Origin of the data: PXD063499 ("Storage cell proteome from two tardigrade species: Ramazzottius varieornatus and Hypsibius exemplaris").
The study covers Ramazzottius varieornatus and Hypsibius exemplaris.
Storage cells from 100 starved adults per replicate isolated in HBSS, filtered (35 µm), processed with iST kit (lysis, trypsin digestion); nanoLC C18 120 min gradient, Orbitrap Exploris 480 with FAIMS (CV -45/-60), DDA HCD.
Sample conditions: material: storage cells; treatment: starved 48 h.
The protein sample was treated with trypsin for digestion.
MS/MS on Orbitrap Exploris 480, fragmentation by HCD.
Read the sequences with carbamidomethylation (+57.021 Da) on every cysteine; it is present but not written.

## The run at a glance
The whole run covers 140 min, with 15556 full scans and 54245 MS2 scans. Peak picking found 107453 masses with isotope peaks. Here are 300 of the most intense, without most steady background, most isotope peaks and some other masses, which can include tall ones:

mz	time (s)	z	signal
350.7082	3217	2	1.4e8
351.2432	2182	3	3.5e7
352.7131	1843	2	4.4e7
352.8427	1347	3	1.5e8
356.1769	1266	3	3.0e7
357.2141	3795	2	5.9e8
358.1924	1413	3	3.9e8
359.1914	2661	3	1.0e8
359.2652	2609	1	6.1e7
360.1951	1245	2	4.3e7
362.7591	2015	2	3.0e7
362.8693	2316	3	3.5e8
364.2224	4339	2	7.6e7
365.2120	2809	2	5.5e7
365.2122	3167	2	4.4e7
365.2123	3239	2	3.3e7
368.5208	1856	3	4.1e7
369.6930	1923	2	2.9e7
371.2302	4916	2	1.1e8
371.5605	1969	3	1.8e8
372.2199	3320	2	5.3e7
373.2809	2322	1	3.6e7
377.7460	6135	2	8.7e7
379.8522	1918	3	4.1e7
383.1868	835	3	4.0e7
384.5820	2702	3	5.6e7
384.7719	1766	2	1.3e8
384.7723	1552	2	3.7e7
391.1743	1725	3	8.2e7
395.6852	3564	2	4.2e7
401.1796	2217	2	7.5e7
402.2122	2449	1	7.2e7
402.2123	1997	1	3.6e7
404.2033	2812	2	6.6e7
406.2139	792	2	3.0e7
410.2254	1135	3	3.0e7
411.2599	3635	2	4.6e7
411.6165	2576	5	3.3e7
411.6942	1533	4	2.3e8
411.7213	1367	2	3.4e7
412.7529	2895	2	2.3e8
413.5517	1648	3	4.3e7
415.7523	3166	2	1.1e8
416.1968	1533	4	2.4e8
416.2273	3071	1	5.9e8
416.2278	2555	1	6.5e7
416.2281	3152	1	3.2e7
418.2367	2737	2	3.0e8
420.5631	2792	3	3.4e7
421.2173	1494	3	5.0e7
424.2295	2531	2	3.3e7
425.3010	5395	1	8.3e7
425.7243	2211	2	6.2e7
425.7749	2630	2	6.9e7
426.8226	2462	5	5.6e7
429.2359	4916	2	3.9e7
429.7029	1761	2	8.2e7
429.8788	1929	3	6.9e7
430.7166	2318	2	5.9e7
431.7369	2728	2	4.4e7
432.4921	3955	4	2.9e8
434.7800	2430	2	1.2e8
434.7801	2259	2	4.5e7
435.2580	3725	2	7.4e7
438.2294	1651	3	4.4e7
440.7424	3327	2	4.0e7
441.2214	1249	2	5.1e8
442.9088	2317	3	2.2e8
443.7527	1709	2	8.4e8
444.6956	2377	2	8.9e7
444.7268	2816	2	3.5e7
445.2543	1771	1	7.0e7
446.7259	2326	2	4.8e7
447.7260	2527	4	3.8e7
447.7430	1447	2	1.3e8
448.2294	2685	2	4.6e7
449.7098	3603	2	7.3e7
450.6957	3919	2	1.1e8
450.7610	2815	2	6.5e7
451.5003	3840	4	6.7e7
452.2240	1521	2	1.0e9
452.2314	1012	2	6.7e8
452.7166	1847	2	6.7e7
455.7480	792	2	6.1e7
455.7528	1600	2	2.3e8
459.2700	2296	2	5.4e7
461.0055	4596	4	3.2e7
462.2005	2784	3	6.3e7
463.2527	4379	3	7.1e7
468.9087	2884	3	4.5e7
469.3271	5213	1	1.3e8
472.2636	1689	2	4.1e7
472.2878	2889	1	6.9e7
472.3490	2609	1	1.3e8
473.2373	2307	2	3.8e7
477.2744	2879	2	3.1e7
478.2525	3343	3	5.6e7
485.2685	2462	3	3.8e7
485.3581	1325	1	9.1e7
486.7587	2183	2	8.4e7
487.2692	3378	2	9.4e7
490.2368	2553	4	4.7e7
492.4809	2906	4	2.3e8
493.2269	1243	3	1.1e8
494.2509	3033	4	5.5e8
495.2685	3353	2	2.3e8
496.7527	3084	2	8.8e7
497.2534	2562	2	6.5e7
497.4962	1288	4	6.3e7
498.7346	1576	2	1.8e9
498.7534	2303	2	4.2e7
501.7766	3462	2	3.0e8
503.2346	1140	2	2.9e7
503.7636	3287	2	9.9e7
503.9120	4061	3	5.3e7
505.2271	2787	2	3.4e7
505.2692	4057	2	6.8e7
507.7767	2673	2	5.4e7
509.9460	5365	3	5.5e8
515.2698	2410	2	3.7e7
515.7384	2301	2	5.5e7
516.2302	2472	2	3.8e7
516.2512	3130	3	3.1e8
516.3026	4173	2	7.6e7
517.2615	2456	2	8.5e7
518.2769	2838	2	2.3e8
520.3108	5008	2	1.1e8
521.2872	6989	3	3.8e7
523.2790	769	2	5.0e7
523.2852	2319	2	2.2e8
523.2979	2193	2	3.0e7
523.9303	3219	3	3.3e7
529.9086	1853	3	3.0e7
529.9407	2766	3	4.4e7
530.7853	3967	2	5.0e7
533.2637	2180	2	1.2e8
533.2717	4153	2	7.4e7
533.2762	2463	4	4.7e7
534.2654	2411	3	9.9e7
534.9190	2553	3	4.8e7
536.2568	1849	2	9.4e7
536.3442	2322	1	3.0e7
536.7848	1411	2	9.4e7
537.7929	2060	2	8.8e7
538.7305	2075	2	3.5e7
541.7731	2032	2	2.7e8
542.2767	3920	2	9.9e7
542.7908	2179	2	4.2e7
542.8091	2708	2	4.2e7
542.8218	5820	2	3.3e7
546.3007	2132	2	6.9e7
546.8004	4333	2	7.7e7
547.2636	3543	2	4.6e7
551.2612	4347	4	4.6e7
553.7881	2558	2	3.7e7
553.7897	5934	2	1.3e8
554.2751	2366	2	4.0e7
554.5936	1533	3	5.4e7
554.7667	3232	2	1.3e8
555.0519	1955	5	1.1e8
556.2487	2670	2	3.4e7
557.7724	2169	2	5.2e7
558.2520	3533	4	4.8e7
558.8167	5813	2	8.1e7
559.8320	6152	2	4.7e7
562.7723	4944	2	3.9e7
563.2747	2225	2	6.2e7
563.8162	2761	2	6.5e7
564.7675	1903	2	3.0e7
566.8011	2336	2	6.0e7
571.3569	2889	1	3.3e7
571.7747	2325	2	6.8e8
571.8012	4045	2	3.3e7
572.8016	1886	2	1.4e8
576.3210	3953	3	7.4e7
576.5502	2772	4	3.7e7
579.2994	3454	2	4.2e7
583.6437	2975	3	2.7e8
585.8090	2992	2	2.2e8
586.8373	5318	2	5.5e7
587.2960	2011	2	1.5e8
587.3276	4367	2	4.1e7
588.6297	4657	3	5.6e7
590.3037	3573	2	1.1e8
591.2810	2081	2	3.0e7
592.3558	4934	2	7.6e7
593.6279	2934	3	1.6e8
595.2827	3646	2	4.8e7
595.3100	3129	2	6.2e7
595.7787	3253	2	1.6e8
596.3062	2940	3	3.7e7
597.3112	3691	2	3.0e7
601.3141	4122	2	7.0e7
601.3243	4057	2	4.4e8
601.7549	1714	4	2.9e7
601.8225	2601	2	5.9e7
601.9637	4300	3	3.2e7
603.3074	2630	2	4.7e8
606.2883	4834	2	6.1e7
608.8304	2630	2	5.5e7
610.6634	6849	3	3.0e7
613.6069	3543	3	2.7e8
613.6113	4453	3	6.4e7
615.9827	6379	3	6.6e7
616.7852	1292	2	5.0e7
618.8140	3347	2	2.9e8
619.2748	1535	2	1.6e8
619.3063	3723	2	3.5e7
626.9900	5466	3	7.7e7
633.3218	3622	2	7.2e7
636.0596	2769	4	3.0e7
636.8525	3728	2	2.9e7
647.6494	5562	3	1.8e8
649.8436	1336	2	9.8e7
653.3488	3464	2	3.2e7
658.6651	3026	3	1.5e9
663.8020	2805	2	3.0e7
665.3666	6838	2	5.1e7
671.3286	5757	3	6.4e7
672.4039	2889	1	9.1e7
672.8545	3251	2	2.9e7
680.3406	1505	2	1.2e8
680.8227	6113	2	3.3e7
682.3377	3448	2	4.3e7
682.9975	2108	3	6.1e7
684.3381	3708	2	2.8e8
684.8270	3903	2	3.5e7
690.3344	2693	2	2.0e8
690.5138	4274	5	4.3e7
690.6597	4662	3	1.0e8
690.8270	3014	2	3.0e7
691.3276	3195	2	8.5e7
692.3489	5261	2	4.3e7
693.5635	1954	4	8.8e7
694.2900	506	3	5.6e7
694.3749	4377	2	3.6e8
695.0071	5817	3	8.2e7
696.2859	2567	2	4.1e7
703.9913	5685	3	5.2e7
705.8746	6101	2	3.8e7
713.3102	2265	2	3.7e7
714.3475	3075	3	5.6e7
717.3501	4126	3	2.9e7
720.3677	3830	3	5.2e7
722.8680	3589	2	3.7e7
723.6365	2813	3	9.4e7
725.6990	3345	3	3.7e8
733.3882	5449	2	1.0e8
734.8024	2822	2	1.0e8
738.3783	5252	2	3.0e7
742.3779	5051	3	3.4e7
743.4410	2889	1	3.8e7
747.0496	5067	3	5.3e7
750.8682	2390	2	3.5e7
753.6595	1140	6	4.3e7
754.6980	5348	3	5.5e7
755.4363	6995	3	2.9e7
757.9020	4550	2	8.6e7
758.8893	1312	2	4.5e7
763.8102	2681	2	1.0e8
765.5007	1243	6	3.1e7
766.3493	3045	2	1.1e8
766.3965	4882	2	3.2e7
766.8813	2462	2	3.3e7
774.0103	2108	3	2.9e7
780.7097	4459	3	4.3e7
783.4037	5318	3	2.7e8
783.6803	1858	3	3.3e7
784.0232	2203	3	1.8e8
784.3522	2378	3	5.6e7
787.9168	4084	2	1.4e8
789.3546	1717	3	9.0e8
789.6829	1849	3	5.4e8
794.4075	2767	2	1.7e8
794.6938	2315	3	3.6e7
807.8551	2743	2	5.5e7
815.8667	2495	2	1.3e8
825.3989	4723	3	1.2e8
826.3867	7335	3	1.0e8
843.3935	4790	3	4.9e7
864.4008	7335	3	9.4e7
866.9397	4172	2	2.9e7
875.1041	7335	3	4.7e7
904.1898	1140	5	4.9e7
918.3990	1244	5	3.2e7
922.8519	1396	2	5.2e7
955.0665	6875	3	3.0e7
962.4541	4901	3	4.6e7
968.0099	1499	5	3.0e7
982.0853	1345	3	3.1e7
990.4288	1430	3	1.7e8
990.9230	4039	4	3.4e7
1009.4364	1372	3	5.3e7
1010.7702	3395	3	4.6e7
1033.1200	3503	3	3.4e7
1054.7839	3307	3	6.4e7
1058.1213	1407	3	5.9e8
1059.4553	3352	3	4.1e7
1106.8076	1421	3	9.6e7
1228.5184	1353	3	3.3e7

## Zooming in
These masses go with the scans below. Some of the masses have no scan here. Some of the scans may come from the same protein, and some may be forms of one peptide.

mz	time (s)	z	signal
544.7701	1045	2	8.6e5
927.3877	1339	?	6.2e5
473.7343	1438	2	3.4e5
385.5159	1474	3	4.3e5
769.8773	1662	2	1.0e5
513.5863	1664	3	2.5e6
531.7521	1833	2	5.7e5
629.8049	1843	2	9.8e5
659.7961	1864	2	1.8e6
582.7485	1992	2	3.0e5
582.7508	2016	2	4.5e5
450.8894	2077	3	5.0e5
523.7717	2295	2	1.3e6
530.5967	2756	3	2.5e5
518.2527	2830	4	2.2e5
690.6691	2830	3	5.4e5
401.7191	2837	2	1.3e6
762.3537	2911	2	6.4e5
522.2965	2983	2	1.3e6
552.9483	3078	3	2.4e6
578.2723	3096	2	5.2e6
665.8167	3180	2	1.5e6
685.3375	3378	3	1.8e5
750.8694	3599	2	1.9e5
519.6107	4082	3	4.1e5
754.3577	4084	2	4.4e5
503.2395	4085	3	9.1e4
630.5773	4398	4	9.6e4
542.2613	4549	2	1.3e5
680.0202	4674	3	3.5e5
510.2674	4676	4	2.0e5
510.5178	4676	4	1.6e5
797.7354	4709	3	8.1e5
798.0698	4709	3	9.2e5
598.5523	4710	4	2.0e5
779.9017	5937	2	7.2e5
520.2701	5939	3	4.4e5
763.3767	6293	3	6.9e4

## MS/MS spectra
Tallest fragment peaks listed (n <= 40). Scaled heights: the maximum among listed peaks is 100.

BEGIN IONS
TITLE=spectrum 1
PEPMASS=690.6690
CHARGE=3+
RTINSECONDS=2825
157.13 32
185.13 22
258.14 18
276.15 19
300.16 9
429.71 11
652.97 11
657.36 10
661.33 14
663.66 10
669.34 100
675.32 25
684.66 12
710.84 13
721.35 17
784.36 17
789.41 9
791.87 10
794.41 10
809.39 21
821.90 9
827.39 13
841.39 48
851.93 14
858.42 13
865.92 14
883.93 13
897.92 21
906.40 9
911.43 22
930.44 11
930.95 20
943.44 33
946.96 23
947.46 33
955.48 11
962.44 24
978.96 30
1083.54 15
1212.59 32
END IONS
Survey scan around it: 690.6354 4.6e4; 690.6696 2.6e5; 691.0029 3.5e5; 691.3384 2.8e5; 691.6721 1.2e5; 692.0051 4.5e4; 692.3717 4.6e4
Peak labels: {"y2 +EK": 276.15, "y6": 721.35, "y7 +H": 858.42, "y7++": 429.71, "y15++": 943.44, "y16++ +A": 978.96, "y16+++": 652.97, "b2 +LA": 185.13, "b3 +D": 300.16, "b8": 955.48, "b9 +Q": 1083.54, "b10 +E": 1212.59, "b11++ +H": 675.32, "b12++ +A": 710.84, "b13++ +M[Oxidation]": 784.36, "b14++ +N": 841.39, "b15++ +I": 897.92, "b16++ +E": 962.44, "y2-H2O": 258.14, "y15-CH4SO++": 911.43, "y16-CH4SO++": 946.96, "a2": 157.13, "precursor-CH4SO+++": 669.34, "precursor-H2O+++": 684.66, "y16-CH4SO++ M+1": 947.46}
Proposed sequence: LADELRQEQEHAM[Oxidation]NIEK (confidence 0.99)
Protein: Myosin heavy chain (RvY_17692, A0A1D1W301)

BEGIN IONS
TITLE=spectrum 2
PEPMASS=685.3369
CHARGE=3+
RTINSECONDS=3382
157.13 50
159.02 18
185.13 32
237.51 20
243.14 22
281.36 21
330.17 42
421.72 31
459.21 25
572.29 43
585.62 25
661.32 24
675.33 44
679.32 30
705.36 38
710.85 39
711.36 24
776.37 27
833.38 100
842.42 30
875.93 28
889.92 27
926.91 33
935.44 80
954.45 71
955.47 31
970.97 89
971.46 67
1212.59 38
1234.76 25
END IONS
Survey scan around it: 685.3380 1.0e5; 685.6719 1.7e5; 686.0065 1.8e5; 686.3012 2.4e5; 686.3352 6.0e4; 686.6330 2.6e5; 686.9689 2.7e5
Against scan 1, the neutral mass is about 16.00 Da lighter. Recurring here: scan 1's b2, b8, b10, b11++ and b12++. Shifted by that mass, divided by the ion's charge: that scan's b13++ to 776.37, b14++ to 833.38, b15++ to 889.92, b16++ to 954.45, y6 to 705.36.
Peak labels: {"y6": 705.36, "y7 +H": 842.42, "y7++": 421.72, "y8 +E": 971.46, "y14+++": 585.62, "y15++ +D": 935.44, "y16++ +A": 970.97, "b2 +LA": 185.13, "b8": 955.47, "b10 +QE": 1212.59, "b11++ +H": 675.33, "b12++ +A": 710.85, "b13++ +M": 776.37, "b14++ +N": 833.38, "b15++ +I": 889.92, "b16++ +E": 954.45, "y4-H2O++": 243.14, "y15-NH3++": 926.91, "a2": 157.13, "precursor-H2O+++": 679.32}
Proposed sequence: LADELRQEQEHAMNIEK (confidence 0.99)
Protein: Myosin heavy chain (RvY_17692, A0A1D1W301)

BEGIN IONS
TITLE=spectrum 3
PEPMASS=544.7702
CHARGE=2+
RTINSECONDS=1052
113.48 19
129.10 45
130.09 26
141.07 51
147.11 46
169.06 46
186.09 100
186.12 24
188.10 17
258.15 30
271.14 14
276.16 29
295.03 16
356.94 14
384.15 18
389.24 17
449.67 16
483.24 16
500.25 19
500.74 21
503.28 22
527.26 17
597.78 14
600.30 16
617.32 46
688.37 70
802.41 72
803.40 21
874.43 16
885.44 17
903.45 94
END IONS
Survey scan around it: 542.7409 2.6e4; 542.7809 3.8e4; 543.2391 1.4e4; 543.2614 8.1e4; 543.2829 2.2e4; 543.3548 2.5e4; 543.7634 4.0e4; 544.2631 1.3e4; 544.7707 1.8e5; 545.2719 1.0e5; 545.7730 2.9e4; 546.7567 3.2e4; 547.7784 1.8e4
Peak labels: {"y1 +K": 147.11, "y2 +E": 276.16, "y3 +L": 389.24, "y4 +N": 503.28, "y5 +N": 617.32, "y6 +A": 688.37, "y7 +N": 802.41, "y8 +T": 903.45, "b2 +AN": 186.09, "y1-H2O": 129.10, "y1-NH3": 130.09, "y2-H2O": 258.15, "y5-NH3": 600.30, "y8-H2O": 885.44, "y9-H2O++": 500.25, "y9-NH3++": 500.74, "b2-NH3": 169.06, "b4-NH3": 384.15}
Proposed sequence: ANTNANNLEK (confidence 0.99)
Protein: Myosin heavy chain (RvY_17692, A0A1D1W301)

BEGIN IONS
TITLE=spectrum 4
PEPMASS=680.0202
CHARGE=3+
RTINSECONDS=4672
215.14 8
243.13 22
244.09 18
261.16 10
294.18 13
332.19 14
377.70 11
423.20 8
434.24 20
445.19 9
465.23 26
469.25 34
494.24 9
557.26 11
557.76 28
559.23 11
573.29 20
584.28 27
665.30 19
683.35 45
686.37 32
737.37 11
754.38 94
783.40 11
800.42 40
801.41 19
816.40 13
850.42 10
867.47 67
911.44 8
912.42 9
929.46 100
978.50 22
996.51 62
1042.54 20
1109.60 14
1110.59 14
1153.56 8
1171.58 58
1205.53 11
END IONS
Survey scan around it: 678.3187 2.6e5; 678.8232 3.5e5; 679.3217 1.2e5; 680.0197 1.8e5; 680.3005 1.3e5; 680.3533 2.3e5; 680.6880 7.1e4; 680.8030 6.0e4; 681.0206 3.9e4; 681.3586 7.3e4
Peak labels: {"y2 +NK": 261.16, "y3 +A": 332.19, "y4 +H": 469.25, "y5 +D": 584.28, "y6 +V": 683.35, "y7 +A": 754.38, "y7++": 377.70, "y8 +I": 867.47, "y8++": 434.24, "y9 +E": 996.51, "y10 +L": 1109.60, "b5": 573.29, "b6 +I": 686.37, "b7 +N": 800.42, "b8 +E": 929.46, "b8++": 465.23, "b9 +L": 1042.54, "b10 +E": 1171.58, "y9-H2O": 978.50, "b7-NH3": 783.40, "b8-H2O": 911.44, "b8-NH3": 912.42, "b10-H2O": 1153.56, "internal LE-CO": 215.14, "internal LE": 243.13, "internal NE": 244.09, "internal AVDH": 423.20, "internal LESD": 445.19, "y10 M+1": 1110.59}
Proposed sequence: KLESDINELEIAVDHANK (confidence 0.99)
Protein: Myosin heavy chain (RvY_17692, A0A1D1W301)

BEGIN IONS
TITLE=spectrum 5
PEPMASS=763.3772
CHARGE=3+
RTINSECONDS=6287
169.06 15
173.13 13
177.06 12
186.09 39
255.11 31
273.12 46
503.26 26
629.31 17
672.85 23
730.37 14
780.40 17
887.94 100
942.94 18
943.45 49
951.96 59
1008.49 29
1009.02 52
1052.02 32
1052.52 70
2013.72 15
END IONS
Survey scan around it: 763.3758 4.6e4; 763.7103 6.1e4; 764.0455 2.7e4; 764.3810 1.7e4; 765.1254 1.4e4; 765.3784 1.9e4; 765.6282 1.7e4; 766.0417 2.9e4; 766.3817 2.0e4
Peak labels: {"y4": 503.26, "y11++": 672.85, "y12++ +D": 730.37, "y15++ +SEV": 887.94, "y16++ +Q": 951.96, "y17++ +L": 1008.49, "y18++ +S": 1052.02, "b2 +AN": 186.09, "b3 +S": 273.12, "y16-H2O++": 942.94, "y16-NH3++": 943.45, "b2-NH3": 169.06, "b3-H2O": 255.11, "y18++ M+1": 1052.52}
Proposed sequence: ANSLQSEVDELRNTLDQAER (confidence 0.90)
Protein: Myosin heavy chain (RvY_17692, A0A1D1W301)

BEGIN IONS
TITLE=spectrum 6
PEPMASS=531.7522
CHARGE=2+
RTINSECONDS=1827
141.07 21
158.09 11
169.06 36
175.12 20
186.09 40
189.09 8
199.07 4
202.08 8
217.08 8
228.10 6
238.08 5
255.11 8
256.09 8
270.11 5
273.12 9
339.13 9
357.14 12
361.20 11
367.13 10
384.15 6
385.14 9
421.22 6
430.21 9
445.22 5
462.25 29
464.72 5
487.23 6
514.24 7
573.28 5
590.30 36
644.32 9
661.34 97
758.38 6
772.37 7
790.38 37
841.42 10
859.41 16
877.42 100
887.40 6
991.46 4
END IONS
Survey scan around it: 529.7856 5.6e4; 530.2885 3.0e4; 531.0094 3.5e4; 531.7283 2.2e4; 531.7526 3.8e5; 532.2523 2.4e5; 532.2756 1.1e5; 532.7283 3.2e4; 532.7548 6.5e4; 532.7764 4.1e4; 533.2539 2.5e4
Peak labels: {"y1 +R": 175.12, "y2 +W": 361.20, "y3 +T": 462.25, "y4 +Q": 590.30, "y5 +A": 661.34, "y6 +E": 790.38, "y7 +S": 877.42, "y8 +N": 991.46, "b2 +AN": 186.09, "b3 +S": 273.12, "y3-NH3": 445.22, "y4-NH3": 573.28, "y6-H2O": 772.37, "y7-H2O": 859.41, "y8-H2O++": 487.23, "b2-NH3": 169.06, "b3-H2O": 255.11, "b3-NH3": 256.09, "b4-H2O": 384.15, "b4-NH3": 385.14, "a2": 158.09, "internal SE-CO": 189.09, "internal SE-H2O": 199.07, "internal NS": 202.08, "internal SE": 217.08}
Proposed sequence: ANSEAQTWR (confidence 0.99)
Protein: Myosin heavy chain (RvY_17692, A0A1D1W301)

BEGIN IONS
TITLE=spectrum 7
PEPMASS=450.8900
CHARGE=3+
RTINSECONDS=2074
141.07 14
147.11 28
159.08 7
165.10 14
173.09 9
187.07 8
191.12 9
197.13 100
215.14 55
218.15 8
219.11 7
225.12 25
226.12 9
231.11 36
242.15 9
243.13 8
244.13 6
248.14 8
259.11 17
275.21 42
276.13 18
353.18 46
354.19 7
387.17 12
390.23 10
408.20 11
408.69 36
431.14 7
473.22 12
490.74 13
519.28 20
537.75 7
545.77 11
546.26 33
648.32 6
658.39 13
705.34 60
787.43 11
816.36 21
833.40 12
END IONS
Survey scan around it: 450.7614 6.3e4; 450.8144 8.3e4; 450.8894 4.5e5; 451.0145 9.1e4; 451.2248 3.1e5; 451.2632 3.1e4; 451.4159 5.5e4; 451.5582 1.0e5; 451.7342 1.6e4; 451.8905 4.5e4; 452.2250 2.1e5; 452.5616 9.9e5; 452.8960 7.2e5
Peak labels: {"y1 +K": 147.11, "y2 +K": 275.21, "y3 +D": 390.23, "y4 +E": 519.28, "y5 +E": 648.32, "y6 +G": 705.34, "y7 +Q": 833.40, "y8++ +F": 490.74, "b2 +EL": 243.13, "y7-H2O++": 408.20, "y7-NH3++": 408.69, "y9-H2O++": 545.77, "y9-NH3++": 546.26, "b2-H2O": 225.12, "a2": 215.14, "internal GE-CO": 159.08, "internal GE": 187.07, "internal LQ": 242.15, "internal DK": 244.13, "internal QF-CO": 248.14, "internal QF": 276.13, "internal GEED": 431.14}
Proposed sequence: ELQFQGEEDKK (confidence 0.99)
Protein: Myosin heavy chain (RvY_17692, A0A1D1W301)

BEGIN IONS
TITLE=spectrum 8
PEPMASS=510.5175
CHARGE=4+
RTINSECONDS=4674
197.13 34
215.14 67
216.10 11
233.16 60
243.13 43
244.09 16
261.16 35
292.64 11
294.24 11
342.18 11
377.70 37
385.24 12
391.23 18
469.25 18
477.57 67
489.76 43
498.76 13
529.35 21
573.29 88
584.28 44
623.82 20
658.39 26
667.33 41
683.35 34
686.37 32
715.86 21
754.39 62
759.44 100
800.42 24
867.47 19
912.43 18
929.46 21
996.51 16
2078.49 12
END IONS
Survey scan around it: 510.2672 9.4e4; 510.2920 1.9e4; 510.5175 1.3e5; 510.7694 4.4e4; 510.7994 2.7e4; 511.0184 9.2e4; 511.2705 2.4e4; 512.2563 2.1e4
Peak labels: {"y2 +NK": 261.16, "y4 +HA": 469.25, "y5 +D": 584.28, "y5++": 292.64, "y6 +V": 683.35, "y6++": 342.18, "y7 +A": 754.39, "y7++": 377.70, "y8 +I": 867.47, "y9 +E": 996.51, "y9++": 498.76, "b5": 573.29, "b6 +I": 686.37, "b7 +N": 800.42, "b8 +E": 929.46, "y9-H2O++": 489.76, "b8-NH3": 912.43, "internal LE-CO": 215.14, "internal NE-CO": 216.10, "internal LE": 243.13, "internal NE": 244.09}
Proposed sequence: KLESDINELEIAVDHANK as its M+1 isotope (confidence 0.99)
Protein: Myosin heavy chain (RvY_17692, A0A1D1W301)

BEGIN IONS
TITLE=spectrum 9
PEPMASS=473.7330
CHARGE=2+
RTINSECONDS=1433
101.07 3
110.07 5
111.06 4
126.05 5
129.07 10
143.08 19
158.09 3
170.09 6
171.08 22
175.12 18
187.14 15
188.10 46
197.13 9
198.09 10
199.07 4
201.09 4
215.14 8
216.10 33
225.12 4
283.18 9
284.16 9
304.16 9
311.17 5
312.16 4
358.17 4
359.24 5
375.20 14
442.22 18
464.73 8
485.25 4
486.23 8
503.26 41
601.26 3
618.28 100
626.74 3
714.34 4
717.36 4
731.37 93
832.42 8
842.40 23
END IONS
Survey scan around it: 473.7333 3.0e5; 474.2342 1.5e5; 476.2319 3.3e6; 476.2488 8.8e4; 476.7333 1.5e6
Peak labels: {"y1 +R": 175.12, "y2 +E": 304.16, "y3 +A": 375.20, "y4 +Q": 503.26, "y5 +D": 618.28, "y6 +L": 731.37, "y7 +T": 832.42, "b2 +NT": 216.10, "y1-NH3": 158.09, "y3-NH3": 358.17, "y4-H2O": 485.25, "y4-NH3": 486.23, "y5-NH3": 601.26, "y6-NH3": 714.34, "b2-H2O": 198.09, "b2-NH3": 199.07, "b3-H2O": 311.17, "a2": 188.10, "precursor-H2O++": 464.73, "internal TL-CO": 187.14, "internal TL-H2O": 197.13, "internal AE": 201.09, "internal TL": 215.14, "immonium Q": 101.07}
Proposed sequence: NTLDQAER (confidence 0.99)
Protein: Myosin heavy chain (RvY_17692, A0A1D1W301)

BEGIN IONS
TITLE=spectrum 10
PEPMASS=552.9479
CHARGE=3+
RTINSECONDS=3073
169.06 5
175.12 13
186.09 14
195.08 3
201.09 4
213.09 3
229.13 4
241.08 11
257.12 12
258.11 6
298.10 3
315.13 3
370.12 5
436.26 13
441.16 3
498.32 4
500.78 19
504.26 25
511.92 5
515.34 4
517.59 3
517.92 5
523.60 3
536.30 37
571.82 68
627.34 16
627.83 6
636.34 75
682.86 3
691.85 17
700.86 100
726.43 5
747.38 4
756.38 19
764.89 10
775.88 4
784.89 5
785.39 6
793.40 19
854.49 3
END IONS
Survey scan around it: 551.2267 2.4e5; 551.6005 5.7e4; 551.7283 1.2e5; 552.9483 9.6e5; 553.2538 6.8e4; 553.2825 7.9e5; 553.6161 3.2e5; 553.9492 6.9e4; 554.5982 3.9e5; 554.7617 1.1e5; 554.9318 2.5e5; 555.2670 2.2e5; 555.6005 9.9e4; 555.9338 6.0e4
Peak labels: {"y1 +R": 175.12, "y4 +ALR": 515.34, "y7++ +QVE": 436.26, "y8++ +E": 500.78, "y9++ +A": 536.30, "y10++ +A": 571.82, "y11++ +E": 636.34, "y12++ +E": 700.86, "y13++ +Q": 764.89, "y14++ +G": 793.40, "b3 +AGQ": 257.12, "y6-NH3": 726.43, "y7-NH3": 854.49, "y11-H2O++": 627.34, "y12-H2O++": 691.85, "y13-NH3++": 756.38, "y14-NH3++": 784.89, "a3": 229.13, "internal GQ": 186.09, "internal EA": 201.09, "internal QE": 258.11, "internal GQE": 315.13, "y14-NH3++ M+1": 785.39}
Proposed sequence: AGQEEAAEQVEALRR (confidence 0.99)
Protein: Myosin heavy chain (RvY_17692, A0A1D1W301)

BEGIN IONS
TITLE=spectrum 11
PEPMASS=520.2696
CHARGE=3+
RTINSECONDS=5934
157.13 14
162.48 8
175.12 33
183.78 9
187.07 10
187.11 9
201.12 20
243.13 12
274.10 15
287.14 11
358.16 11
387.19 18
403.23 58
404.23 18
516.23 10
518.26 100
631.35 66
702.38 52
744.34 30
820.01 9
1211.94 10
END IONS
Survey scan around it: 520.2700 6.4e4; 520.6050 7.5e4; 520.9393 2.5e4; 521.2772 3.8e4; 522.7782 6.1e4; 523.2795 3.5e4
Peak labels: {"y1 +R": 175.12, "y3 +VE": 403.23, "y4 +D": 518.26, "y5 +I": 631.35, "y6 +A": 702.38, "b2 +LS": 201.12, "b4 +GE": 387.19, "b7 +LED": 744.34, "y2-NH3": 287.14, "internal GE": 187.07, "internal EL": 243.13, "internal SGE": 274.10, "internal LED": 358.16}
Proposed sequence: LSGELEDLAIDVER (confidence 0.99)
Protein: Myosin heavy chain (RvY_17692, A0A1D1W301)

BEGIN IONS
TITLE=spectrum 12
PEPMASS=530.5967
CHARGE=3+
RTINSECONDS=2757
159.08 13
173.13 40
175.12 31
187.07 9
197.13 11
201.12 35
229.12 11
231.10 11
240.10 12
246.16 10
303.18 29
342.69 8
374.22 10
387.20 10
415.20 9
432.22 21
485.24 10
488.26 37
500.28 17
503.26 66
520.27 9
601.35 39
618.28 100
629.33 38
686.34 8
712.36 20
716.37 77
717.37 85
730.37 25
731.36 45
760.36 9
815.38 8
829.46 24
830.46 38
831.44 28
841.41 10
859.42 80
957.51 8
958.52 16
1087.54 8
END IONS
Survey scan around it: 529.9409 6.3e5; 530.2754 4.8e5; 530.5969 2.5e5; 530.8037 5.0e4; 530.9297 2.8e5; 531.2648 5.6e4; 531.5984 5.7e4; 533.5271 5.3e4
Peak labels: {"y1 +R": 175.12, "y2 +Q": 303.18, "y3 +E": 432.22, "y4 +A": 503.26, "y5 +D": 618.28, "y6 +L": 731.36, "b3 +TRE": 387.20, "b4 +L": 500.28, "b5 +E": 629.33, "b6 +T": 730.37, "b7 +E": 859.42, "y3-NH3": 415.20, "b6-H2O": 712.36, "b7-H2O": 841.41, "internal DA-CO": 159.08, "internal DA": 187.07, "internal LD-CO": 201.12, "internal LD": 229.12, "internal ET": 231.10}
Proposed sequence: TRELETELDAEQR (confidence 0.99)
Protein: Myosin heavy chain (RvY_17692, A0A1D1W301)

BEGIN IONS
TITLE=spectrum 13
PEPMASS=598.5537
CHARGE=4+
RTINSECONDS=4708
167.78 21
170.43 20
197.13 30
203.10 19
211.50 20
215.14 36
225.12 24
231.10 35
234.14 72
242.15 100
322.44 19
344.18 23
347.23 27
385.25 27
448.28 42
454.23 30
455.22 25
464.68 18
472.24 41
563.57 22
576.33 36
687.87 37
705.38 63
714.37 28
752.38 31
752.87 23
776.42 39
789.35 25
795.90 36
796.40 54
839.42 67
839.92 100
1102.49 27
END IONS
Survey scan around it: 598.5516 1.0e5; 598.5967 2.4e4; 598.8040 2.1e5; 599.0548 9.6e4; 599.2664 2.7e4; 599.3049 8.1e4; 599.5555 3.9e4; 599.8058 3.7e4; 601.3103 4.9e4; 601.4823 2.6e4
Peak labels: {"y2 +SK": 234.14, "y3 +L": 347.23, "y4 +T": 448.28, "y5 +Q": 576.33, "y6 +E": 705.38, "y7 +A": 776.42, "y12++": 687.87, "y13++ +E": 752.38, "y14++ +S": 795.90, "y15++ +S": 839.42, "b2 +LQ": 242.15, "b4 +TE": 472.24, "b6 +LE": 714.37, "y6-H2O++": 344.18, "b2-NH3": 225.12, "b4-H2O": 454.23, "b4-NH3": 455.22, "internal TL-H2O": 197.13, "internal TE-CO": 203.10, "internal TL": 215.14, "internal TE": 231.10, "y14++ M+1": 796.40, "y15++ M+1": 839.92}
Proposed sequence: LQTELESSEERAEIAEQTLSK (confidence 0.99)
Protein: Myosin heavy chain (RvY_17692, A0A1D1W301)

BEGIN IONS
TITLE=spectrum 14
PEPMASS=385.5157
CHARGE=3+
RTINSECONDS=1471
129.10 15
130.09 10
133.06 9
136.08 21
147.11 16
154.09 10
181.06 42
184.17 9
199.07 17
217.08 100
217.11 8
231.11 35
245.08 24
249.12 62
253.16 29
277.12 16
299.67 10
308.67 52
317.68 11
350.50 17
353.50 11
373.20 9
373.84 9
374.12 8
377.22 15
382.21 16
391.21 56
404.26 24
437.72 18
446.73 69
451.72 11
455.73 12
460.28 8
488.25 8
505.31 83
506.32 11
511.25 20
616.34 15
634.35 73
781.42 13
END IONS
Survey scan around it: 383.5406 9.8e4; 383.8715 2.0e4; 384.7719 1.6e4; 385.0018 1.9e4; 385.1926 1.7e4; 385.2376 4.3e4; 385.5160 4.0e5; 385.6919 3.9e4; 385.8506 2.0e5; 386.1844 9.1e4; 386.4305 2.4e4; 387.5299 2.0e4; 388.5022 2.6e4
Peak labels: {"y1 +K": 147.11, "y3 +TR": 404.26, "y4 +T": 505.31, "y4++": 253.16, "y5 +E": 634.35, "y5++": 317.68, "y6 +F": 781.42, "y6++": 391.21, "y7++ +E": 455.73, "b2 +DE": 245.08, "b3 +E": 374.12, "y1-H2O": 129.10, "y1-NH3": 130.09, "y5-H2O": 616.34, "y5-H2O++": 308.67, "y6-H2O++": 382.21, "y7-H2O++": 446.73, "y8-H2O++": 511.25, "a2": 217.08, "internal EF-CO": 249.12, "internal EF": 277.12, "internal ETTR": 488.25}
Proposed sequence: DEEFETTRK (confidence 0.99)
Protein: Myosin heavy chain (RvY_17692, A0A1D1W301)

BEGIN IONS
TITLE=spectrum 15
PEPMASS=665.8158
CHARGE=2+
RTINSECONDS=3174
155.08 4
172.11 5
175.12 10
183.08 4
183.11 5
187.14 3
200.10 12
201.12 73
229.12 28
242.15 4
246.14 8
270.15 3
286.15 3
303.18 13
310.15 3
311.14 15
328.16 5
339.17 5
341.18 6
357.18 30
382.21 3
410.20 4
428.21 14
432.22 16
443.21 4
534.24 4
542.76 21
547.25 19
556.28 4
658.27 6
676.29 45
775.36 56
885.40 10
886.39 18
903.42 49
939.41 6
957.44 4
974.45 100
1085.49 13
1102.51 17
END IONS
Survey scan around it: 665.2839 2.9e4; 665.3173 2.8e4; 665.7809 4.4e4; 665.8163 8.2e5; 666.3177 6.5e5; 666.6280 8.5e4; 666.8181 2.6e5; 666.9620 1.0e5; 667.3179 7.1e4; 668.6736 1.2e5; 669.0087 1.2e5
Peak labels: {"y1 +R": 175.12, "y2 +Q": 303.18, "y3 +E": 432.22, "y4 +D": 547.25, "y5 +E": 676.29, "y6 +V": 775.36, "y7 +Q": 903.42, "y8 +A": 974.45, "y9 +Q": 1102.51, "b2 +DL": 229.12, "b3 +Q": 357.18, "b4 +A": 428.21, "b5 +Q": 556.28, "y2-NH3": 286.15, "y5-H2O": 658.27, "y7-H2O": 885.40, "y7-NH3": 886.39, "y7-H2O++": 443.21, "y8-NH3": 957.44, "y9-NH3": 1085.49, "y9-H2O++": 542.76, "b3-H2O": 339.17, "b4-H2O": 410.20, "a2": 201.12, "internal QA-CO": 172.11, "internal QA": 200.10, "internal LQ": 242.15, "internal QAQ": 328.16}
Proposed sequence: DLQAQVEDEQR (confidence 0.99)
Protein: Myosin heavy chain (RvY_17692, A0A1D1W301)

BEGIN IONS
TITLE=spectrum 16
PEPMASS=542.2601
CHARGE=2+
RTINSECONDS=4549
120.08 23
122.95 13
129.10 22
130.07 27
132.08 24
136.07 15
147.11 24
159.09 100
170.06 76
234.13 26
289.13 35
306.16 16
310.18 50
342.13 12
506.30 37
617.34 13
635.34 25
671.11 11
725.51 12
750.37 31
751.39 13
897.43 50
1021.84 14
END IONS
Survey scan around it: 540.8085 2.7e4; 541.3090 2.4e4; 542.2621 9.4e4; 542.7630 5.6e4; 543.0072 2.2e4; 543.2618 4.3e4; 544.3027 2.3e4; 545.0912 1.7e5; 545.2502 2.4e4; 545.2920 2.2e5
Peak labels: {"y1 +K": 147.11, "y2 +Y": 310.18, "y4 +PV": 506.30, "y5 +E": 635.34, "y6 +D": 750.37, "y7 +F": 897.43, "y1-H2O": 129.10, "y5-H2O": 617.34, "a2": 306.16, "immonium F": 120.08, "immonium Y": 136.07, "immonium W": 159.09}
Proposed sequence: WFDEPVYK (confidence 0.98)
Protein: NADH dehydrogenase [ubiquinone] 1 alpha subcomplex subunit 13 (RvY_18883-1, A0A1D1WBV9)

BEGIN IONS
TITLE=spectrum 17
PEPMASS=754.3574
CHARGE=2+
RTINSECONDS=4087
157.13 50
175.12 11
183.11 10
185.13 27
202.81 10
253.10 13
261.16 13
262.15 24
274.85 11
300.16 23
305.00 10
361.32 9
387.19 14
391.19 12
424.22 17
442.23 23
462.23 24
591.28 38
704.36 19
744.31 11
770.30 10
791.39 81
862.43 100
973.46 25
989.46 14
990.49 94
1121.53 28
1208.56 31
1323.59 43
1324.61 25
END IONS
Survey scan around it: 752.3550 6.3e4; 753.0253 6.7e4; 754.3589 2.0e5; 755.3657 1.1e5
Peak labels: {"y1 +R": 175.12, "y2 +S": 262.15, "y3 +E": 391.19, "y4 +A": 462.23, "y5 +E": 591.28, "y6 +L": 704.36, "y7 +S": 791.39, "y8 +A": 862.43, "y9 +Q": 990.49, "y10 +M": 1121.53, "y11 +S": 1208.56, "y12 +D": 1323.59, "b2 +AL": 185.13, "b3 +D": 300.16, "b4 +S": 387.19, "y9-NH3": 973.46, "a2": 157.13}
Proposed sequence: ALDSMQASLEAESR (confidence 0.99)
Protein: Myosin heavy chain (RvY_17692, A0A1D1W301)

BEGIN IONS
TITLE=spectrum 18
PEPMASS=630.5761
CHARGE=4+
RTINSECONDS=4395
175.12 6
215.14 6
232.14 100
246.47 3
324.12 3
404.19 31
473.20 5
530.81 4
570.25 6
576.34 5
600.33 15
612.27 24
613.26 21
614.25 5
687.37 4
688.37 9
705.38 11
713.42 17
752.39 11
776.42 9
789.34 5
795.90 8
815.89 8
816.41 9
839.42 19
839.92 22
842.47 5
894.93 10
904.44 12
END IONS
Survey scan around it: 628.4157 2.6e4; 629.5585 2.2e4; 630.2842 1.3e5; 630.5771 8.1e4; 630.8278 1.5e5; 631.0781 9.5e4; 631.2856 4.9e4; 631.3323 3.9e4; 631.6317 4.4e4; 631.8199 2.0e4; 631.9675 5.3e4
Against scan 13, this peptide measures about 128.09 Da heavier. The peaks in common include that scan's y5, y6, y7, y13++, y14++ and y15++. Shifted by that mass: scan 13's b4 to 600.33 (b5 here).
Peak labels: {"y5": 576.34, "y6 +E": 705.38, "y7 +A": 776.42, "y13++": 752.39, "y14++ +S": 795.90, "y15++ +S": 839.42, "b5": 600.33, "b6 +L": 713.42, "b14++": 815.89, "y6-H2O": 687.37, "y16-H2O++": 894.93, "y15++ M+1": 839.92}
Proposed sequence: KLQTELESSEERAEIAEQTLSK (confidence 0.90)
Protein: Myosin heavy chain (RvY_17692, A0A1D1W301)

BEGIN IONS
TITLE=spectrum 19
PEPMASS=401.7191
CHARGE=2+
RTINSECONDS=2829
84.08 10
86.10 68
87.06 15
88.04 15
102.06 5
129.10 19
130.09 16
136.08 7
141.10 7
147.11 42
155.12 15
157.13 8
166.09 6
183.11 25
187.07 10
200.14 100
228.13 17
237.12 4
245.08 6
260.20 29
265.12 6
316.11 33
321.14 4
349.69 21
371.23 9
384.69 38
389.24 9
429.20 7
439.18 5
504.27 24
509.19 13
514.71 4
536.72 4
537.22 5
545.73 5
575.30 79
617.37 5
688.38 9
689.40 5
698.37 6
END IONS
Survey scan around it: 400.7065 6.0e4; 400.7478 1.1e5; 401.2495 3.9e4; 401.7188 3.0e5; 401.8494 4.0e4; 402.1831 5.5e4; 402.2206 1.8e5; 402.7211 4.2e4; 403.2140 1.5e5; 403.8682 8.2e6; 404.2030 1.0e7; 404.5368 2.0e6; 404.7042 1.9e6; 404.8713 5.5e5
Peak labels: {"y1 +K": 147.11, "y2 +I": 260.20, "y3 +E": 389.24, "y4 +D": 504.27, "y5 +A": 575.30, "y6 +L": 688.38, "b2 +NL": 228.13, "y1-H2O": 129.10, "y1-NH3": 130.09, "y3-H2O": 371.23, "a1": 87.06, "a2": 200.14, "internal AD": 187.07, "internal DE": 245.08, "internal ADE": 316.11, "internal LADE": 429.20, "immonium K-NH3": 84.08, "immonium L/I": 86.10, "immonium D": 88.04, "immonium E": 102.06}
Proposed sequence: NLADEIK (confidence 0.99)
Protein: Myosin heavy chain (RvY_17692, A0A1D1W301)

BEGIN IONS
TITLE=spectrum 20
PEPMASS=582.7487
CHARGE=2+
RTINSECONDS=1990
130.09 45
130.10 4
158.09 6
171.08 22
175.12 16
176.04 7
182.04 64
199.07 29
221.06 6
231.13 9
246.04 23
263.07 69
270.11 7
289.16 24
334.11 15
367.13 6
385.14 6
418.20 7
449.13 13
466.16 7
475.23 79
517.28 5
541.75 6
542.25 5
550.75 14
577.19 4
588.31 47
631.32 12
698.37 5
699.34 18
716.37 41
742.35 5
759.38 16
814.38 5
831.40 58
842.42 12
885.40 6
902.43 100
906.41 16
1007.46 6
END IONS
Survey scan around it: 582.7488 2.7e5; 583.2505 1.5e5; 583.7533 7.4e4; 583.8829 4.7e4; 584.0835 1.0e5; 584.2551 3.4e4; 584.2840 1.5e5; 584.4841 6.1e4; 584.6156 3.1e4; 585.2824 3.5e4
Peak labels: {"y1 +R": 175.12, "y3 +GG": 289.16, "y4 +E": 418.20, "y5 +G": 475.23, "y6 +L": 588.31, "y7 +Q": 716.37, "y8 +D": 831.40, "y9 +A": 902.43, "b2 +DM[Oxidation]": 263.07, "b3 +A": 334.11, "b4 +D": 449.13, "b5 +Q": 577.19, "y1-NH3": 158.09, "y7-NH3": 699.34, "y9-NH3": 885.40, "b2-CH4SO": 199.07, "b3-CH4SO": 270.11, "b4-CH4SO": 385.14, "precursor-CH4SO++": 550.75}
Proposed sequence: DM[Oxidation]ADQLGEGGR (confidence 0.99)
Protein: Myosin heavy chain (RvY_17692, A0A1D1W301)

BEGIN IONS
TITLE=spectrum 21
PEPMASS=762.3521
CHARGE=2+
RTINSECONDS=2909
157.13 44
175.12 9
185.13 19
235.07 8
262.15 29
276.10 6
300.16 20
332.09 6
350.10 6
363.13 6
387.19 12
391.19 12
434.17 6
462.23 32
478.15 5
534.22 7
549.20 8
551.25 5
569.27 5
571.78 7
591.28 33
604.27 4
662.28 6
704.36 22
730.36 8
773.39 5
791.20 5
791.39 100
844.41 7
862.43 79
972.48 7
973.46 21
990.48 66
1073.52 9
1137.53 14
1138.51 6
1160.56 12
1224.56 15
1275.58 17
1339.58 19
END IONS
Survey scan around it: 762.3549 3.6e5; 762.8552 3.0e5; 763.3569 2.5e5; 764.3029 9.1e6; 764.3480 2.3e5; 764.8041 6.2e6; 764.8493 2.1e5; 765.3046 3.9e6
Compared with scan 17, this peptide measures about 15.99 Da heavier. Shared peaks include that scan's y2, y3, y4, y5, y6, y7, y8 and y9. Shifted by that mass: scan 17's y10 to 1137.53, y11 to 1224.56, y12 to 1339.58.
Peak labels: {"y1 +R": 175.12, "y2 +S": 262.15, "y3 +E": 391.19, "y4 +A": 462.23, "y5 +E": 591.28, "y6 +L": 704.36, "y7 +S": 791.39, "y8 +A": 862.43, "y9 +Q": 990.48, "y10 +M[Oxidation]": 1137.53, "y10++": 569.27, "y11 +S": 1224.56, "y12 +D": 1339.58, "b2 +AL": 185.13, "b3 +D": 300.16, "b4 +S": 387.19, "b5 +M[Oxidation]": 534.22, "b6 +Q": 662.28, "y8-H2O": 844.41, "y9-H2O": 972.48, "y9-NH3": 973.46, "y10-CH4SO": 1073.52, "y11-CH4SO": 1160.56, "y11-NH3++": 604.27, "y12-CH4SO": 1275.58, "a2": 157.13, "precursor-CH4SO++": 730.36, "internal SM[Oxidation]": 235.07, "internal M[Oxidation]Q": 276.10, "internal DSM[Oxidation]-H2O": 332.09, "internal DSM[Oxidation]": 350.10, "internal SM[Oxidation]QA": 434.17}
Proposed sequence: ALDSM[Oxidation]QASLEAESR (confidence 0.99)
Protein: Myosin heavy chain (RvY_17692, A0A1D1W301)

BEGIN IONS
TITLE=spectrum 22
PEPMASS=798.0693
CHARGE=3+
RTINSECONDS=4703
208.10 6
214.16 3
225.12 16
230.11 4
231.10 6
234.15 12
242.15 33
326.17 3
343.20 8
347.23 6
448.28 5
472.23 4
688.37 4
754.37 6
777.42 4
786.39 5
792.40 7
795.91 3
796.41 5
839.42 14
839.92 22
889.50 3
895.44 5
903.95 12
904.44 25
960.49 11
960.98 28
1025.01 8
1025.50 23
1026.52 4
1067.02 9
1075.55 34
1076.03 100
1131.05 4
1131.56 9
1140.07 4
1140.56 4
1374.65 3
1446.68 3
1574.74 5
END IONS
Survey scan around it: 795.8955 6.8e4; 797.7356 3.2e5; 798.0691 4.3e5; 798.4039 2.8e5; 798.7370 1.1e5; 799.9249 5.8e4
Peak labels: {"y2 +SK": 234.15, "y3 +L": 347.23, "y4 +T": 448.28, "y8": 889.50, "y14++": 795.91, "y15++ +S": 839.42, "y16++ +E": 903.95, "y17++ +L": 960.49, "y18++ +E": 1025.01, "y19++ +T": 1075.55, "b2 +LQ": 242.15, "b3 +T": 343.20, "b4 +E": 472.23, "y16-NH3++": 895.44, "y19-NH3++": 1067.02, "y20-NH3++": 1131.05, "b2-NH3": 225.12, "b3-NH3": 326.17, "a2": 214.16, "internal QT": 230.11, "internal TE": 231.10, "y14++ M+1": 796.41, "y15++ M+1": 839.92, "y16++ M+1": 904.44, "y17++ M+1": 960.98}
Proposed sequence: LQTELESSEERAEIAEQTLSK as its M+1 isotope (confidence 0.99)
Protein: Myosin heavy chain (RvY_17692, A0A1D1W301)

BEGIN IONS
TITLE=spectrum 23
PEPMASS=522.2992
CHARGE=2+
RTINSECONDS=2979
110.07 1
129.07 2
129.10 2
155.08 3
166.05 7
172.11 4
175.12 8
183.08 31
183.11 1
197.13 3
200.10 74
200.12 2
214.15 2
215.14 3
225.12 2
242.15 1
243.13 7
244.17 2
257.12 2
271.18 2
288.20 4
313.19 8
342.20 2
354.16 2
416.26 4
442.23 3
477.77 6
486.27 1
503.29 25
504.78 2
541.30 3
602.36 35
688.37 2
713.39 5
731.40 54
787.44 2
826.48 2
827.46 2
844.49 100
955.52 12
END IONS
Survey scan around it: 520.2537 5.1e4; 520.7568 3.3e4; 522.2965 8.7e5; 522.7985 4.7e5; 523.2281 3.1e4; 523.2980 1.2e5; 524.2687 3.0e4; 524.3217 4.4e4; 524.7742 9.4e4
Peak labels: {"y1 +R": 175.12, "y2 +I": 288.20, "y3 +Q": 416.26, "y4 +S": 503.29, "y5 +V": 602.36, "y6 +E": 731.40, "y7 +L": 844.49, "b2 +AQ": 200.10, "b3 +L": 313.19, "b4 +E": 442.23, "b5 +V": 541.30, "y2-NH3": 271.18, "y4-NH3": 486.27, "y6-H2O": 713.39, "y7-H2O": 826.48, "y7-NH3": 827.46, "y8-NH3": 955.52, "y8-H2O++": 477.77, "b2-NH3": 183.08, "a2": 172.11, "internal QL-CO": 214.15, "internal LE-CO": 215.14, "internal LE-H2O": 225.12, "internal QL": 242.15, "internal LE": 243.13, "internal LEV": 342.20}
Proposed sequence: AQLEVSQIR (confidence 0.90)
Protein: Myosin heavy chain (RvY_17692, A0A1D1W301)

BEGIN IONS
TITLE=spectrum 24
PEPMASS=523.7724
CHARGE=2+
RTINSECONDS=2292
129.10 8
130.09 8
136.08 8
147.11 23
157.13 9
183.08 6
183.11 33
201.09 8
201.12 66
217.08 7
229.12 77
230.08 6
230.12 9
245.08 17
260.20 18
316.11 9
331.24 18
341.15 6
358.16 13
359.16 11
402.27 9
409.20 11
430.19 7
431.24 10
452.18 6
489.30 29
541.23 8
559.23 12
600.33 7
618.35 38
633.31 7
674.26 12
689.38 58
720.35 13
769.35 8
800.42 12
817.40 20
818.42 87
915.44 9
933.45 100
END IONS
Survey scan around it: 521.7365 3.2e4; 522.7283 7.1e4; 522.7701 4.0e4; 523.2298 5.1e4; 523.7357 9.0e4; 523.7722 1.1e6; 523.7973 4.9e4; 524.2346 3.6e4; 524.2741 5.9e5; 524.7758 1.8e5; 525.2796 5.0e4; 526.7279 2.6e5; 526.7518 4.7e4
Peak labels: {"y1 +K": 147.11, "y2 +I": 260.20, "y3 +A": 331.24, "y4 +A": 402.27, "y5 +S": 489.30, "y6 +E": 618.35, "y7 +A": 689.38, "y8 +E": 818.42, "y9 +D": 933.45, "b2 +LD": 229.12, "b3 +E": 358.16, "y1-H2O": 129.10, "y1-NH3": 130.09, "y8-H2O": 800.42, "y9-H2O": 915.44, "a2": 201.12, "internal EA-H2O": 183.08, "internal EA": 201.09, "internal ES": 217.08, "internal DE": 245.08, "internal DEA": 316.11, "internal AESA": 359.16}
Proposed sequence: LDEAESAAIK (confidence 0.99)
Protein: Myosin heavy chain (RvY_17692, A0A1D1W301)

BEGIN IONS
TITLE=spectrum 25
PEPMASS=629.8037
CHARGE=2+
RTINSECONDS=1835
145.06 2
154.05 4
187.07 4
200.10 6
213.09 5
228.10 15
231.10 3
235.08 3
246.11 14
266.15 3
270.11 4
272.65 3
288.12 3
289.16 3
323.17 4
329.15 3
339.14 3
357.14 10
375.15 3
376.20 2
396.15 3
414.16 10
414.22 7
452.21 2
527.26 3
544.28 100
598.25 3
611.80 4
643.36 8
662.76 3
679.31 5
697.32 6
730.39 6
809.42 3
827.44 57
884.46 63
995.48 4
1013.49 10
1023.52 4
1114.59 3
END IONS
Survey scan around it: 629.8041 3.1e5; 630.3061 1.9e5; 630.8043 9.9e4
Peak labels: {"y3 +GGR": 289.16, "y4 +S": 376.20, "y6 +PA": 544.28, "y7 +V": 643.36, "y8 +S": 730.39, "y9 +P": 827.44, "y9++": 414.22, "y10 +G": 884.46, "b2 +SG": 145.06, "b3 +T": 246.11, "b4 +E": 375.15, "y6-NH3": 527.26, "y9-H2O": 809.42, "y11-H2O": 995.48, "b3-H2O": 228.10, "b4-H2O": 357.14, "b5-H2O": 414.16, "b7-H2O": 598.25, "b8-H2O": 697.32, "internal EG": 187.07, "internal TE-H2O": 213.09, "internal TE": 231.10, "internal GTE-H2O": 270.11, "internal GTE": 288.12}
Proposed sequence: SGTEGPSVPASGGR (confidence 0.99)
Protein: Myosin heavy chain (RvY_17692, A0A1D1W301)

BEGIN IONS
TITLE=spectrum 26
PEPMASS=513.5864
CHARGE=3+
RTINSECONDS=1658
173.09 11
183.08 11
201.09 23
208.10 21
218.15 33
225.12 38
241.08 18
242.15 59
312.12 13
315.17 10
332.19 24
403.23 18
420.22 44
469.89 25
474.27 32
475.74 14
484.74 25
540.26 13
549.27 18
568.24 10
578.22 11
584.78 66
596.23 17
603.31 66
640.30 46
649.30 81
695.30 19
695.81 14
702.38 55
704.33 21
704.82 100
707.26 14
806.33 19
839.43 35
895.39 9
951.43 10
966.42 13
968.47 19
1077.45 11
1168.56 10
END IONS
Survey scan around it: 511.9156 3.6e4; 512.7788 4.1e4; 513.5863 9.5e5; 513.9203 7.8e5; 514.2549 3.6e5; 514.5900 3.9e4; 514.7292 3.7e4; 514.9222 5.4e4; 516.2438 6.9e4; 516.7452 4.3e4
Peak labels: {"y2 +AK": 218.15, "y3 +N": 332.19, "y4 +A": 403.23, "y5 +A": 474.27, "y6 +E": 603.31, "y7 +V": 702.38, "y8 +H": 839.43, "y8++": 420.22, "y9 +E": 968.47, "y9++": 484.74, "y10++ +E": 549.27, "y11 +A": 1168.56, "y11++": 584.78, "y12++ +E": 649.30, "b2 +LQ": 242.15, "y3-NH3": 315.17, "y9-H2O++": 475.74, "y10-H2O++": 540.26, "y12-H2O++": 640.30, "y13-H2O++": 704.33, "y13-NH3++": 704.82, "b2-NH3": 225.12, "internal EA-CO": 173.09, "internal EA-H2O": 183.08, "internal EA": 201.09}
Proposed sequence: LQEAEEHVEAANAK (confidence 0.99)
Protein: Myosin heavy chain (RvY_17692, A0A1D1W301)

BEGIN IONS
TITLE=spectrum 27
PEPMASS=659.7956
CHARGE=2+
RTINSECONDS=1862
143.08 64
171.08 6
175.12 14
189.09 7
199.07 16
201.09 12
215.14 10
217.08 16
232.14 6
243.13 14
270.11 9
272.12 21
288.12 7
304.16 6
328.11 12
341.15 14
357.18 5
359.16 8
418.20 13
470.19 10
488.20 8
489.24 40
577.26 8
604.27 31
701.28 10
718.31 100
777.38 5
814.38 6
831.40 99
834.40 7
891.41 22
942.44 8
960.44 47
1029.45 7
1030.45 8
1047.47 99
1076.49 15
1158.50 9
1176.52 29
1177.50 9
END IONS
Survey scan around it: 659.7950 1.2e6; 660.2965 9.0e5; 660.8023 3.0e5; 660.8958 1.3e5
Peak labels: {"y1 +R": 175.12, "y2 +E": 304.16, "y3 +N": 418.20, "y4 +A": 489.24, "y5 +D": 604.27, "y6 +N": 718.31, "y7 +L": 831.40, "y8 +E": 960.44, "y9 +S": 1047.47, "y10 +E": 1176.52, "b2 +AA": 143.08, "b3 +E": 272.12, "b4 +S": 359.16, "b5 +E": 488.20, "y6-NH3": 701.28, "y7-NH3": 814.38, "y8-H2O": 942.44, "y9-H2O": 1029.45, "y9-NH3": 1030.45, "y10-H2O": 1158.50, "b4-H2O": 341.15, "b5-H2O": 470.19, "internal ES-CO": 189.09, "internal ES-H2O": 199.07, "internal AE": 201.09, "internal EL-CO": 215.14, "internal ES": 217.08, "internal EL": 243.13, "internal AES-H2O": 270.11, "internal AES": 288.12, "internal ELN": 357.18}
Proposed sequence: AAESELNDANER (confidence 0.99)
Protein: Myosin heavy chain (RvY_17692, A0A1D1W301)

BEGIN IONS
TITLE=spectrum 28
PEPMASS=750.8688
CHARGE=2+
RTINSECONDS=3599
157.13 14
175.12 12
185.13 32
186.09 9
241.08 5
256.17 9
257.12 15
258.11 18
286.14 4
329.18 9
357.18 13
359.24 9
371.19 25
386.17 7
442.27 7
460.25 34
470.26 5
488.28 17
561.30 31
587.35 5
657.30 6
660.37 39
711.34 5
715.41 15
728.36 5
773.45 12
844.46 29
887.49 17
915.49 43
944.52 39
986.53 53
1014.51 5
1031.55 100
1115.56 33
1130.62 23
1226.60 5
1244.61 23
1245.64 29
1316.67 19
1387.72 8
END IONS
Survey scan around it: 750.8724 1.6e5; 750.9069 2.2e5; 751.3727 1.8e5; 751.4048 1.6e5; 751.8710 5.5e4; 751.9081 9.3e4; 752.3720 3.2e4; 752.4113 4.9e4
Relative to scan 10, this peptide measures about 156.10 Da lighter. Shared peaks include scan 10's b3 and y1. Moved by the same mass: scan 10's y4 to 359.24 (y3 here).
Peak labels: {"y1 +R": 175.12, "y3 +AL": 359.24, "y4 +E": 488.28, "y5 +V": 587.35, "y6 +Q": 715.41, "y7 +E": 844.46, "y8 +A": 915.49, "y9 +A": 986.53, "y10 +E": 1115.56, "y11 +E": 1244.61, "b3 +AGQ": 257.12, "b4 +E": 386.17, "y11-H2O": 1226.60, "internal EQV": 357.18}
Proposed sequence: AGQEEAAEQVEALR (confidence 0.99)
Protein: Myosin heavy chain (RvY_17692, A0A1D1W301)
Another precursor seems to contribute: IAADVSGNIVTPSTR/2 at m/z 750.91, with b2 185.13, b3 256.17, b4 371.19, y4 460.25, b5 470.26, y5 561.30, y6 660.37, b8 728.36, y7 773.45, y9 944.52, y10 1031.55, y11 1130.62, y12 1245.64, y14 1387.72

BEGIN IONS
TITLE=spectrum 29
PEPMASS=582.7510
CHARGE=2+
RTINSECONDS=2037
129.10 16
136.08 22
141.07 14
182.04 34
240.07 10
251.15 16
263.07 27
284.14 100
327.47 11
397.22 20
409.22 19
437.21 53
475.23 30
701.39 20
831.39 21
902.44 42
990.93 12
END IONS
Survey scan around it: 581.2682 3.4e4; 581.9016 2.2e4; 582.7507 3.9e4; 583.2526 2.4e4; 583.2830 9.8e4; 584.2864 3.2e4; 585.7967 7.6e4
Same precursor as scan 20. The peaks in common include that scan's b2, y5, y8 and y9.
Peak labels: {"y5": 475.23, "y8 +DQL": 831.39, "y9 +A": 902.44, "b2 +DM[Oxidation]": 263.07}
Proposed sequence: DM[Oxidation]ADQLGEGGR (confidence 0.90)
Protein: Myosin heavy chain (RvY_17692, A0A1D1W301)

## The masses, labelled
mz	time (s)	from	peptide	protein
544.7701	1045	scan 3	ANTNANNLEK	Myosin heavy chain (A0A1D1W301)
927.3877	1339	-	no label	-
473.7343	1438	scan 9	NTLDQAER	Myosin heavy chain (A0A1D1W301)
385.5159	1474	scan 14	DEEFETTRK	Myosin heavy chain (A0A1D1W301)
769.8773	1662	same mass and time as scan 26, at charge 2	LQEAEEHVEAANAK	Myosin heavy chain (A0A1D1W301)
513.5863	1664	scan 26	LQEAEEHVEAANAK	Myosin heavy chain (A0A1D1W301)
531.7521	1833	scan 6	ANSEAQTWR	Myosin heavy chain (A0A1D1W301)
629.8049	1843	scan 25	SGTEGPSVPASGGR	Myosin heavy chain (A0A1D1W301)
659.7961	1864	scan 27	AAESELNDANER	Myosin heavy chain (A0A1D1W301)
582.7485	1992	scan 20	DM[Oxidation]ADQLGEGGR	Myosin heavy chain (A0A1D1W301)
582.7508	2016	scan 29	DM[Oxidation]ADQLGEGGR	Myosin heavy chain (A0A1D1W301)
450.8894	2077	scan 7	ELQFQGEEDKK	Myosin heavy chain (A0A1D1W301)
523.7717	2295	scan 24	LDEAESAAIK	Myosin heavy chain (A0A1D1W301)
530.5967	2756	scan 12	TRELETELDAEQR	Myosin heavy chain (A0A1D1W301)
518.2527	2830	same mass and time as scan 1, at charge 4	LADELRQEQEHAM[Oxidation]NIEK	Myosin heavy chain (A0A1D1W301)
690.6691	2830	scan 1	LADELRQEQEHAM[Oxidation]NIEK	Myosin heavy chain (A0A1D1W301)
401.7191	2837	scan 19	NLADEIK	Myosin heavy chain (A0A1D1W301)
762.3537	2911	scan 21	ALDSM[Oxidation]QASLEAESR	Myosin heavy chain (A0A1D1W301)
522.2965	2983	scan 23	AQLEVSQIR	Myosin heavy chain (A0A1D1W301)
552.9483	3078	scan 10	AGQEEAAEQVEALRR	Myosin heavy chain (A0A1D1W301)
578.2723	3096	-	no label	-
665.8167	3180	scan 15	DLQAQVEDEQR	Myosin heavy chain (A0A1D1W301)
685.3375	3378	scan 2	LADELRQEQEHAMNIEK	Myosin heavy chain (A0A1D1W301)
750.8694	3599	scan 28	AGQEEAAEQVEALR	Myosin heavy chain (A0A1D1W301)
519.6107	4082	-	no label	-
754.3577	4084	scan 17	ALDSMQASLEAESR	Myosin heavy chain (A0A1D1W301)
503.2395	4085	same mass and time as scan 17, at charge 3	ALDSMQASLEAESR	Myosin heavy chain (A0A1D1W301)
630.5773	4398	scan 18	KLQTELESSEERAEIAEQTLSK	Myosin heavy chain (A0A1D1W301)
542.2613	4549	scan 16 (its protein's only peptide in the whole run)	WFDEPVYK	NADH dehydrogenase [ubiquinone] 1 alpha subcomplex subunit 13 (A0A1D1WBV9) (rests on one peptide)
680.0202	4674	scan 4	KLESDINELEIAVDHANK	Myosin heavy chain (A0A1D1W301)
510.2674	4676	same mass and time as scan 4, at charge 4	KLESDINELEIAVDHANK	Myosin heavy chain (A0A1D1W301)
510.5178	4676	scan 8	KLESDINELEIAVDHANK as its M+1 isotope	Myosin heavy chain (A0A1D1W301)
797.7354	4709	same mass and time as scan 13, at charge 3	LQTELESSEERAEIAEQTLSK	Myosin heavy chain (A0A1D1W301)
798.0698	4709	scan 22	LQTELESSEERAEIAEQTLSK as its M+1 isotope	Myosin heavy chain (A0A1D1W301)
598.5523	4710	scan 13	LQTELESSEERAEIAEQTLSK	Myosin heavy chain (A0A1D1W301)
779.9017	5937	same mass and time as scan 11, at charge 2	LSGELEDLAIDVER	Myosin heavy chain (A0A1D1W301)
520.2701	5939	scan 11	LSGELEDLAIDVER	Myosin heavy chain (A0A1D1W301)
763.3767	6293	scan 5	ANSLQSEVDELRNTLDQAER	Myosin heavy chain (A0A1D1W301)

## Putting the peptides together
- Scans 1, 2, 3, 4, 5, 6, 7, 8, 9, 10, 11, 12, 13, 14, 15, 17, 18, 19, 20, 21, 22, 23, 24, 25, 26, 27, 28 and 29: 23 peptides of Myosin heavy chain (RvY_17692, A0A1D1W301). These scans cover residues 1371-1379, 1404-1417, 1428-1451, 1493-1507, 1511-1528, 1568-1576, 1587-1595, 1600-1613, 1624-1641, 1659-1669, 1685-1704, 1708-1719, 1772-1788, 1804-1813, 1826-1838, 1856-1866, 1905-1926 and 1933-1946 of its 1975 residues.